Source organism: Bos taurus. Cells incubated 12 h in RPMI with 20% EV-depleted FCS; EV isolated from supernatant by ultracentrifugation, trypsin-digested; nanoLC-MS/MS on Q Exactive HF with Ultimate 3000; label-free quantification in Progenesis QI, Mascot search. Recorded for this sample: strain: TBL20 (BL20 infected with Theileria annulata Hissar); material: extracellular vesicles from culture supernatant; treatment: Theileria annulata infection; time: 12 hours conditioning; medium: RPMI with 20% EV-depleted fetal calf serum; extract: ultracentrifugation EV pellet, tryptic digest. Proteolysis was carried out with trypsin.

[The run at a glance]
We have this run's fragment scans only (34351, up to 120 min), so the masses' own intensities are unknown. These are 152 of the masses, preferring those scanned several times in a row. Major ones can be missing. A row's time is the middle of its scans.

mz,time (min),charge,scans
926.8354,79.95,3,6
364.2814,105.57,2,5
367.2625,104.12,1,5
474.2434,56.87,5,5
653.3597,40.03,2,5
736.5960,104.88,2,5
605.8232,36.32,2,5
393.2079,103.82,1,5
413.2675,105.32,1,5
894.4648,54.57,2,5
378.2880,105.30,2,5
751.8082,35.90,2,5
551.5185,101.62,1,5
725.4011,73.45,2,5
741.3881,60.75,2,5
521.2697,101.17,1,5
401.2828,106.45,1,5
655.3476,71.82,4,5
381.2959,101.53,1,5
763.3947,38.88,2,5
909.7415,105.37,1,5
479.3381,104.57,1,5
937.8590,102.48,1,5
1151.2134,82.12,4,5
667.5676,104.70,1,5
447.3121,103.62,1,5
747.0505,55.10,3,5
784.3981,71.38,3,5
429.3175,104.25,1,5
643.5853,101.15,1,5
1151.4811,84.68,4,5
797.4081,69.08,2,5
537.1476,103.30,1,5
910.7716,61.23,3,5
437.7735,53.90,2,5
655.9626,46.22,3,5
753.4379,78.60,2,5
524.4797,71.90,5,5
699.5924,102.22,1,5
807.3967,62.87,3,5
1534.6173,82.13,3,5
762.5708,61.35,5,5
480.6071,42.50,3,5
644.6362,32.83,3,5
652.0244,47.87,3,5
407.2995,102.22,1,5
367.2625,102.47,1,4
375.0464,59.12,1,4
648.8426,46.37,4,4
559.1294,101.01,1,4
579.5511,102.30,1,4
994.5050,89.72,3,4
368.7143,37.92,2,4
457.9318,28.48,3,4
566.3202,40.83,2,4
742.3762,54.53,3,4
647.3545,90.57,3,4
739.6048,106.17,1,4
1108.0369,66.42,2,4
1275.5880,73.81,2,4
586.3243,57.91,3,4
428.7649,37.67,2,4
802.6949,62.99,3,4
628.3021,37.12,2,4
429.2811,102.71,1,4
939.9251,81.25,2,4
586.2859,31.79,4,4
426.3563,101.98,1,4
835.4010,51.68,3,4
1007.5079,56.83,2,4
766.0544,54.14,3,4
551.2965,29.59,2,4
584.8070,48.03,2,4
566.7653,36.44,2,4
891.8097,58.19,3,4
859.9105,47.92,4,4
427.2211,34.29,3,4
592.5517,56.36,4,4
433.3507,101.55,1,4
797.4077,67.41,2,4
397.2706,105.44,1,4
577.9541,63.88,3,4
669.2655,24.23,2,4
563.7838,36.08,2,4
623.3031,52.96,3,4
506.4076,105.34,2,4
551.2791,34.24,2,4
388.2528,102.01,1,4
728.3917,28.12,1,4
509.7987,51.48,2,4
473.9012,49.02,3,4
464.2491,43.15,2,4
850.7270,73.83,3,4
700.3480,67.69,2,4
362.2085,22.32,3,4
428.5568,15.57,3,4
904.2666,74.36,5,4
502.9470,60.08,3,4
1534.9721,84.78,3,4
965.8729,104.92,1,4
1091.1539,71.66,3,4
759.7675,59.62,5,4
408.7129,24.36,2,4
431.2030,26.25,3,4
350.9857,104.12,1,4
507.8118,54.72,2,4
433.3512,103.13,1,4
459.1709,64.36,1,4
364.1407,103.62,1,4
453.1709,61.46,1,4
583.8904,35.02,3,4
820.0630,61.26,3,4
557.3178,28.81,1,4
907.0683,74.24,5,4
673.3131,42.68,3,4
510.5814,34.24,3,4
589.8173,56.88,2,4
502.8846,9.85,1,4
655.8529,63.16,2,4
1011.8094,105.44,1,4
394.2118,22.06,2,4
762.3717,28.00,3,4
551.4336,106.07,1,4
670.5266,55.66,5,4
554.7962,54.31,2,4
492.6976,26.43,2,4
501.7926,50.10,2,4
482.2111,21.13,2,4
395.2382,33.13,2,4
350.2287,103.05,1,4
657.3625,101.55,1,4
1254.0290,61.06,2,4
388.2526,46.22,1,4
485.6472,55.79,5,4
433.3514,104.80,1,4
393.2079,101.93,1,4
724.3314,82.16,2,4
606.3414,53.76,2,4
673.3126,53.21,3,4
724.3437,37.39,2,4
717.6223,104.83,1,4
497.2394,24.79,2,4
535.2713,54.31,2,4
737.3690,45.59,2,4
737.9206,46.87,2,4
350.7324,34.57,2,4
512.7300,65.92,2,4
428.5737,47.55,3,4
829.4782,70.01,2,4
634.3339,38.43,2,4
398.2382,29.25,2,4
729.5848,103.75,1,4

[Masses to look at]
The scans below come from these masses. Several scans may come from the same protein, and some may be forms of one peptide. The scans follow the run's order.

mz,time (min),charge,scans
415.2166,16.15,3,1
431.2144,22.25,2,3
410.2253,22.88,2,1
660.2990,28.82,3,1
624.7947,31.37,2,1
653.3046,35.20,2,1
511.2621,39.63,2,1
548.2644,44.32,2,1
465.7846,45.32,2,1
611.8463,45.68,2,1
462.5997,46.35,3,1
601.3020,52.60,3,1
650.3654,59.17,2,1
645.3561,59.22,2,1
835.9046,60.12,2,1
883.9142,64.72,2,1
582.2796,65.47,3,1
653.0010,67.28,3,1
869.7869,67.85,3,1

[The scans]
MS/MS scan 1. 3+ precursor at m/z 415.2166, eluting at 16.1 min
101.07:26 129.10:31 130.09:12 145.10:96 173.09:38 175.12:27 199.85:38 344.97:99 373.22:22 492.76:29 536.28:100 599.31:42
Proposed peptide: TASATGRPEPTR
Est. probability: 0.90
Fragment ions: [(536.28, "y10 2+"), (145.10, "a2"), (599.31, "y5"), (173.09, "b2"), (492.76, "y9 2+"), (175.12, "y1"), (373.22, "y3")]

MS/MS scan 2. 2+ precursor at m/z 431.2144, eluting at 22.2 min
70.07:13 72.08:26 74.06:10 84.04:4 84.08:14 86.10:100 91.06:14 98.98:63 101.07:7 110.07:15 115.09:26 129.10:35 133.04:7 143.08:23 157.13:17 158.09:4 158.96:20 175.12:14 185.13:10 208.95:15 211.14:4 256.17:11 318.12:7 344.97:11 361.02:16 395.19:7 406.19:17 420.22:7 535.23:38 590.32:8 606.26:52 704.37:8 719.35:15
Proposed peptide: AALAEAC(+57.02)R
Est. probability: 0.99
Fragment ions: [(86.10, "imm. L/I"), (606.26, "y5"), (535.23, "y4"), (115.09, "a2"), (143.08, "b2"), (406.19, "y3"), (157.13, "int AL-CO"), (719.35, "y6"), (175.12, "y1"), (256.17, "b3"), (185.13, "int AL"), (133.04, "imm. C(cam)"), (318.12, "y2-NH3"), (84.04, "imm. E-H2O"), (158.09, "y1-NH3")]

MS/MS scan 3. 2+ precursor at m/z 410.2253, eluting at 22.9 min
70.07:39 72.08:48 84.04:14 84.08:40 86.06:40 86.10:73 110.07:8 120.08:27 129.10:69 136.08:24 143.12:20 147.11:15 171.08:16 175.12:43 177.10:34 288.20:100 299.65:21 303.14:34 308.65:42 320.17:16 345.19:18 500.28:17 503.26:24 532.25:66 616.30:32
Proposed peptide: unknown

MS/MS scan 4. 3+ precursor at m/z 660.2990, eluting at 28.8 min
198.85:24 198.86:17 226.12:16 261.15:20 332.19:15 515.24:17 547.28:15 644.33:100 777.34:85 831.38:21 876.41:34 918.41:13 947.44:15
Proposed peptide: KQEEFDVANNC(+57.02)PSQANK
Est. probability: 0.99
Fragment ions: [(644.33, "y6"), (777.34, "b6"), (876.41, "b7"), (261.15, "y2"), (515.24, "b4"), (547.28, "y5"), (332.19, "y3"), (947.44, "b8"), (918.41, "y8")]

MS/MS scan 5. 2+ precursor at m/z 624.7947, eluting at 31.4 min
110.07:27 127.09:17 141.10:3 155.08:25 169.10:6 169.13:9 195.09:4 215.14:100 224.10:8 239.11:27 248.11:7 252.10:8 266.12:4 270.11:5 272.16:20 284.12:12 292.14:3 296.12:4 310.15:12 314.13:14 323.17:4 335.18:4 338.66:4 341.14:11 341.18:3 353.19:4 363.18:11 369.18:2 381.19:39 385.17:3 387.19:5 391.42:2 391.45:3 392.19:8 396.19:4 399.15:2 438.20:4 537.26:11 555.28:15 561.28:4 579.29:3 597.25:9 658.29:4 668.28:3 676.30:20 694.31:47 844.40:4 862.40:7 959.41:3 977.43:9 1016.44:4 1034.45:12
Proposed peptide: HTAAPTDPADGPV
Est. probability: 0.99
Fragment ions: [(215.14, "y2"), (694.31, "b7"), (381.19, "b4"), (239.11, "b2"), (110.07, "imm. H"), (155.08, "int GP"), (676.30, "b7-H2O"), (272.16, "y3"), (127.09, "int GP-CO"), (555.28, "y6"), (314.13, "int PTD"), (284.12, "int DPA"), (1034.45, "b11"), (310.15, "b3"), (537.26, "y6-H2O"), (363.18, "b4-H2O"), (341.14, "int PADG"), (977.43, "b10"), (597.25, "int PTDPAD"), (862.40, "b9"), (169.10, "int AP"), (270.11, "int DGP"), (387.19, "y4"), (353.19, "a4"), (396.19, "b8 2+"), (438.20, "int PADGP"), (844.40, "b9-H2O"), (338.66, "b7-H2O 2+"), (1016.44, "b11-H2O"), (296.12, "int PTD-H2O"), (561.28, "b6-H2O"), (292.14, "b3-H2O"), (385.17, "int APTD"), (341.18, "int TAAP"), (579.29, "b6"), (959.41, "b10-H2O"), (141.10, "int AP-CO"), (369.18, "y4-H2O"), (399.15, "int DPAD")]

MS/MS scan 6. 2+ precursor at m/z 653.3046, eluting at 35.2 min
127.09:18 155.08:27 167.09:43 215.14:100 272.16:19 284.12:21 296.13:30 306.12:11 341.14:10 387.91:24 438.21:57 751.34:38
Proposed peptide: (+57.02)-HTAAPTDPADGPV
Est. probability: 0.30
Alternatives: H(+57.02)TAAPTDPADGPV (0.05)
Fragment ions, assuming the first: [(215.14, "y2"), (438.21, "b4"), (167.09, "a1"), (751.34, "b7"), (296.13, "b2"), (155.08, "int GP"), (284.12, "int DPA"), (272.16, "y3"), (127.09, "int GP-CO"), (341.14, "int PADG")]

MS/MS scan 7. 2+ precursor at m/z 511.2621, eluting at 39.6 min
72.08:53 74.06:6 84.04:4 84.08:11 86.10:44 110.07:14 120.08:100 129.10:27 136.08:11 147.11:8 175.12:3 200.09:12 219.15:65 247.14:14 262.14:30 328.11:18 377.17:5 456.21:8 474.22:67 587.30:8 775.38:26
Proposed peptide: FVTSLPDDK
Est. probability: 0.99
Fragment ions: [(120.08, "imm. F"), (474.22, "y4"), (219.15, "a2"), (72.08, "imm. V"), (86.10, "imm. L/I"), (262.14, "y2"), (129.10, "y1-H2O"), (775.38, "y7"), (328.11, "int PDD"), (247.14, "b2"), (84.08, "imm. K-NH3"), (147.11, "y1"), (456.21, "y4-H2O"), (587.30, "y5"), (74.06, "imm. T"), (377.17, "y3")]

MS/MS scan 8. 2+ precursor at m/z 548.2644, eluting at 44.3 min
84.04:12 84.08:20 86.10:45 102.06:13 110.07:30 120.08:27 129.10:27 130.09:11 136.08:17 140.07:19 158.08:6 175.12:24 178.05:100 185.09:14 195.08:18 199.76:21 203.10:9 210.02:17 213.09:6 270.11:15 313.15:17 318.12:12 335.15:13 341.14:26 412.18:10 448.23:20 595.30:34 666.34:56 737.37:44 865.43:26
Proposed peptide: ETGAAAFLC(+57.02)R
Est. probability: 0.99
Fragment ions: [(666.34, "y5"), (86.10, "imm. L/I"), (737.37, "y6"), (595.30, "y4"), (120.08, "imm. F"), (341.14, "b4-H2O"), (865.43, "y8"), (175.12, "y1"), (448.23, "y3"), (270.11, "b3-H2O"), (102.06, "a1"), (335.15, "y2"), (84.04, "imm. E-H2O"), (318.12, "y2-NH3"), (412.18, "b5-H2O"), (203.10, "a2"), (213.09, "b2-H2O")]

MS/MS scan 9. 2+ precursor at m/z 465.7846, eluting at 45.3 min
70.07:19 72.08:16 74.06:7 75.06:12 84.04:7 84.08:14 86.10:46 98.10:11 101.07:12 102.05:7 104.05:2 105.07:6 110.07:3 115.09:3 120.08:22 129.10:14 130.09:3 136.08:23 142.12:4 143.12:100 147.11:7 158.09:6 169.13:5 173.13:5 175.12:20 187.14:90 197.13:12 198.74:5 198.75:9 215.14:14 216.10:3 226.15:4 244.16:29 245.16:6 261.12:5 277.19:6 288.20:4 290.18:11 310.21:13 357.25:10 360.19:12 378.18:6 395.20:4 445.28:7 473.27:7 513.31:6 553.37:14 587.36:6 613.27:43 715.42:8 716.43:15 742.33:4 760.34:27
Proposed peptide: TIYPVLPK
Est. probability: 0.99
Fragment ions: [(187.14, "a2"), (86.10, "imm. L/I"), (244.16, "y2"), (136.08, "imm. Y"), (70.07, "imm. P"), (72.08, "imm. V"), (716.43, "y6"), (553.37, "y5"), (84.08, "imm. K-NH3"), (215.14, "b2"), (129.10, "y1-H2O"), (310.21, "int PVL"), (360.19, "b3-H2O"), (197.13, "b2-H2O"), (357.25, "y3"), (473.27, "int IYPV"), (147.11, "y1"), (74.06, "a1"), (277.19, "y5 2+"), (261.12, "int YP"), (226.15, "y2-H2O"), (130.09, "y1-NH3")]

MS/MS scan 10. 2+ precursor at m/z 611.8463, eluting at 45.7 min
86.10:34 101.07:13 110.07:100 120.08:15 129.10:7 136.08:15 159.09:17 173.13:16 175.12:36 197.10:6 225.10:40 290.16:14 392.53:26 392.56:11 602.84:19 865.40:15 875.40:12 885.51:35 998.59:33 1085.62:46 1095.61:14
Proposed peptide: HSIGQLLLADR
Est. probability: 0.90
Fragment ions: [(110.07, "imm. H"), (1085.62, "y10"), (225.10, "b2"), (175.12, "y1"), (885.51, "y8"), (86.10, "imm. L/I"), (998.59, "y9"), (602.84, "p-H2O 2+"), (101.07, "imm. Q"), (197.10, "a2")]

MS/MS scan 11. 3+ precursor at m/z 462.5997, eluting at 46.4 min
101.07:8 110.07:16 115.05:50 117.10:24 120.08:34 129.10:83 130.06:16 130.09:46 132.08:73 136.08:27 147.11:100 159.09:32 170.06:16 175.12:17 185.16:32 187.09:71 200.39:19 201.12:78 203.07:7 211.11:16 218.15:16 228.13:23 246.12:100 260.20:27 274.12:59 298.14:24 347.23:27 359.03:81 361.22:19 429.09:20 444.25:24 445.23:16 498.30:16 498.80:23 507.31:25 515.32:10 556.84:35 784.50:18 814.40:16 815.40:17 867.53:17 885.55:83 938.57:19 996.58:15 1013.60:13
Proposed peptide: SWVQTLRPLSAK
Est. probability: 0.99
Fragment ions: [(147.11, "y1"), (246.12, "a2"), (885.55, "y8"), (129.10, "y1-H2O"), (201.12, "y2-NH3"), (274.12, "b2"), (130.09, "y1-NH3"), (556.84, "y10 2+"), (159.09, "imm. W"), (507.31, "y9 2+"), (498.80, "y9-NH3 2+"), (228.13, "int VQ"), (784.50, "y7"), (867.53, "y8-H2O"), (218.15, "y2"), (996.58, "y9-NH3"), (1013.60, "y9"), (515.32, "y5"), (101.07, "imm. Q")]

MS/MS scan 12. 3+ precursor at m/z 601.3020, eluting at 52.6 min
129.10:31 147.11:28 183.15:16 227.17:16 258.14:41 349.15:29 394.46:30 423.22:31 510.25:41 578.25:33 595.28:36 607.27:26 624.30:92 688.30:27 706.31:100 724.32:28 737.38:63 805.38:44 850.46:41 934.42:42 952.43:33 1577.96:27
Proposed peptide: EELHSQVELLNSFEK
Est. probability: 0.99
Fragment ions: [(706.31, "b6-H2O"), (624.30, "y5"), (737.38, "y6"), (805.38, "b7-H2O"), (934.42, "b8-H2O"), (258.14, "y2-H2O"), (850.46, "y7"), (510.25, "y4"), (952.43, "b8"), (578.25, "b5-H2O"), (129.10, "y1-H2O"), (423.22, "y3"), (349.15, "int NSF"), (724.32, "b6"), (147.11, "y1"), (607.27, "y5-NH3"), (227.17, "int LL")]

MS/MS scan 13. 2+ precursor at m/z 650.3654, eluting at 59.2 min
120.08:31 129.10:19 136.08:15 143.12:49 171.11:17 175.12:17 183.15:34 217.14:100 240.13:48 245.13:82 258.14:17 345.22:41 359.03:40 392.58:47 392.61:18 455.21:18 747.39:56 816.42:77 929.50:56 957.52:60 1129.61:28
Proposed peptide: AVSLINEIDIGR
Est. probability: 0.99
Fragment ions: [(816.42, "y7"), (929.50, "y8"), (143.12, "a2"), (240.13, "b3-H2O"), (345.22, "y3"), (1129.61, "y10"), (175.12, "y1"), (258.14, "b3"), (171.11, "b2")]

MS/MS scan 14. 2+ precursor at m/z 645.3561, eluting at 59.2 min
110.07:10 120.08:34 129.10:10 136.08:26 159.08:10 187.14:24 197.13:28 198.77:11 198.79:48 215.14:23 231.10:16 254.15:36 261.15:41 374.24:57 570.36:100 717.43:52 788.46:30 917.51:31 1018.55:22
Proposed peptide: GTLTEAFPVLGGK
Est. probability: 0.99
Fragment ions: [(570.36, "y6"), (374.24, "y4"), (717.43, "y7"), (261.15, "y3"), (254.15, "b3-H2O"), (120.08, "imm. F"), (917.51, "y9"), (788.46, "y8"), (197.13, "int PV"), (187.14, "int TL-CO"), (215.14, "int TL"), (1018.55, "y10"), (231.10, "int TE"), (159.08, "b2"), (129.10, "y1-H2O")]

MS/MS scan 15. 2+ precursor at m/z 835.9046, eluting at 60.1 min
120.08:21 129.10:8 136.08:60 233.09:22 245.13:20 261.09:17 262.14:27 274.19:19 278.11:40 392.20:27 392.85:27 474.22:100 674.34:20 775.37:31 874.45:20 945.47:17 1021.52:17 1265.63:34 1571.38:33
Against scan 7, this peptide measures about 649.28 Da heavier. Shared peaks include that scan's y2, y4 and y7.
Proposed peptide: YNQPFFVTSLPDDK
Est. probability: 0.99
Fragment ions: [(474.22, "y4"), (136.08, "imm. Y"), (278.11, "b2"), (1265.63, "y11"), (775.37, "y7"), (392.20, "int PFF"), (262.14, "y2"), (120.08, "imm. F"), (245.13, "int PF"), (674.34, "y6"), (874.45, "y8"), (1021.52, "y9"), (261.09, "b2-NH3"), (129.10, "y1-H2O")]

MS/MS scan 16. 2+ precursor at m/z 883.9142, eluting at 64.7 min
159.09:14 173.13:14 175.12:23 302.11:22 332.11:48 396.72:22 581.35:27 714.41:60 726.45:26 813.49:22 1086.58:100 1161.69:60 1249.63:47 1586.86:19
Proposed peptide: SEDWYGSEVPLLTDR
Est. probability: 0.90
Fragment ions: [(1086.58, "y10"), (714.41, "y6"), (332.11, "b3"), (1249.63, "y11"), (175.12, "y1"), (302.11, "int DW"), (813.49, "y7"), (159.09, "imm. W")]

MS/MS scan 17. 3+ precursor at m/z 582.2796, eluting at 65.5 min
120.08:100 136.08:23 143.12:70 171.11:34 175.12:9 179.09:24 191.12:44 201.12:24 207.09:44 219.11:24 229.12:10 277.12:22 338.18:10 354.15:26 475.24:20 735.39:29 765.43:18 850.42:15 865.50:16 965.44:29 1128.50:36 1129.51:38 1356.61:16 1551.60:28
Proposed peptide: AVAFEVYDDFLHYR
Est. probability: 0.99
Fragment ions: [(120.08, "imm. F"), (143.12, "a2"), (191.12, "int AF-CO"), (1129.51, "y8 isotope"), (1128.50, "y8"), (171.11, "b2"), (965.44, "y7"), (735.39, "y5"), (201.12, "int EV-CO"), (219.11, "int AF"), (136.08, "imm. Y"), (277.12, "int FE"), (475.24, "y3"), (1356.61, "y10"), (850.42, "y6"), (229.12, "int EV"), (338.18, "y2"), (175.12, "y1")]

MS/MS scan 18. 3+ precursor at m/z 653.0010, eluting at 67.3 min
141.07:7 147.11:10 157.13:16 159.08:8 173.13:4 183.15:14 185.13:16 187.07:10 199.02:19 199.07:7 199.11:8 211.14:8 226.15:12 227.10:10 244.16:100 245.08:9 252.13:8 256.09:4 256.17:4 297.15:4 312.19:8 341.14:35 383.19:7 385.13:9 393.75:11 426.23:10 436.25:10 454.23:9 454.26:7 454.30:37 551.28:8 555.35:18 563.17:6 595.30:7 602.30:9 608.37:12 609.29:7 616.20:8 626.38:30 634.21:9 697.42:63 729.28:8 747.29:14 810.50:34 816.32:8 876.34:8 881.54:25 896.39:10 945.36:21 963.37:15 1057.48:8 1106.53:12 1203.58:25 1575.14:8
Proposed peptide: GTDEC(+57.02)AIESIALAATPIPK
Est. probability: 0.99
Fragment ions: [(244.16, "y2"), (697.42, "y7"), (454.30, "y4"), (810.50, "y8"), (626.38, "y6"), (881.54, "y9"), (945.36, "b9-H2O"), (555.35, "y5"), (185.13, "int AI"), (157.13, "int AI-CO"), (963.37, "b9"), (183.15, "int PI-CO"), (747.29, "b7"), (226.15, "y2-H2O"), (608.37, "y6-H2O"), (147.11, "y1"), (245.08, "int DE"), (385.13, "b4-H2O"), (634.21, "b6"), (199.11, "int TP"), (616.20, "b6-H2O"), (729.28, "b7-H2O"), (876.34, "b8"), (159.08, "b2"), (211.14, "int PI"), (312.19, "int TPI"), (141.07, "b2-H2O"), (563.17, "b5"), (256.17, "int ALA"), (256.09, "b3-H2O")]
Probable second peptide in the scan: DAIPENLPPLTADFAEDK, charge 3, m/z 652.66; its peaks: b2 187.07, y5 609.29, y8 896.39, y10 1106.53, y11 1203.58

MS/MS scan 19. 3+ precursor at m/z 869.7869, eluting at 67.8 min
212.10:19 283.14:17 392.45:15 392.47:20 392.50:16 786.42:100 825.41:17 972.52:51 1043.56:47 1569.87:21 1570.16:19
Proposed peptide: GPSADGALGVSVSAPGGAIASVPNWTLR
Est. probability: 0.60
Fragment ions: [(786.42, "y6"), (972.52, "y8"), (1043.56, "y9"), (212.10, "int PN"), (283.14, "int APGG"), (825.41, "b10")]

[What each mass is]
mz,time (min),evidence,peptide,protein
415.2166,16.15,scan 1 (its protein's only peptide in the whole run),TASATGRPEPTR,MIC (rests on one peptide)
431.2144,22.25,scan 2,AALAEAC(+57.02)R,TPP2
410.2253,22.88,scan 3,unassigned,-
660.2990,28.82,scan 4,KQEEFDVANNC(+57.02)PSQANK,TPP2
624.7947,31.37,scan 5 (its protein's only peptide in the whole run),HTAAPTDPADGPV,PLP2 (rests on one peptide)
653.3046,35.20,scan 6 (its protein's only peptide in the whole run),(+57.02)-HTAAPTDPADGPV (only a guess),"PLP2, if the peptide is right (rests on one peptide)"
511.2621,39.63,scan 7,FVTSLPDDK,TPP2
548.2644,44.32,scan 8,ETGAAAFLC(+57.02)R,TPP2
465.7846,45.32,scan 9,TIYPVLPK,SLC5A6
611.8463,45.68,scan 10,HSIGQLLLADR,SLC5A6
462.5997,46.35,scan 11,SWVQTLRPLSAK,TPP2
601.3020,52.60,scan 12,EELHSQVELLNSFEK,TPP2
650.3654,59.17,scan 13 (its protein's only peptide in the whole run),AVSLINEIDIGR,COMMD10 (rests on one peptide)
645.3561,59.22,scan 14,GTLTEAFPVLGGK,TPP2
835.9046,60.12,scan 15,YNQPFFVTSLPDDK,TPP2
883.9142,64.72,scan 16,SEDWYGSEVPLLTDR,C25H16orf54
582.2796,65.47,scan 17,AVAFEVYDDFLHYR,CTSC
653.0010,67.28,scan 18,GTDEC(+57.02)AIESIALAATPIPK,CTSC
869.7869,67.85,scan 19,GPSADGALGVSVSAPGGAIASVPNWTLR (uncertain),"TPP2, if the peptide is right"

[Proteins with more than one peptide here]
- Scans 2, 4, 7, 8, 11, 12, 14 and 15: 8 peptides of Tripeptidyl-peptidase 2 (TPP2, A5PK39). These scans cover residues 20-29, 144-168, 172-186, 716-728, 792-803 and 945-958 of its 1249 residues. Scan 19 may belong here too.
- Scans 9 and 10: 2 peptides of Sodium-dependent multivitamin transporter (SLC5A6, F1MN65). These scans cover residues 54-64 and 561-568 of its 638 residues.
- Scans 17 and 18: 2 peptides of Dipeptidyl peptidase 1 (CTSC, Q3ZCJ8). These scans cover residues 371-384 and 444-462 of its 463 residues.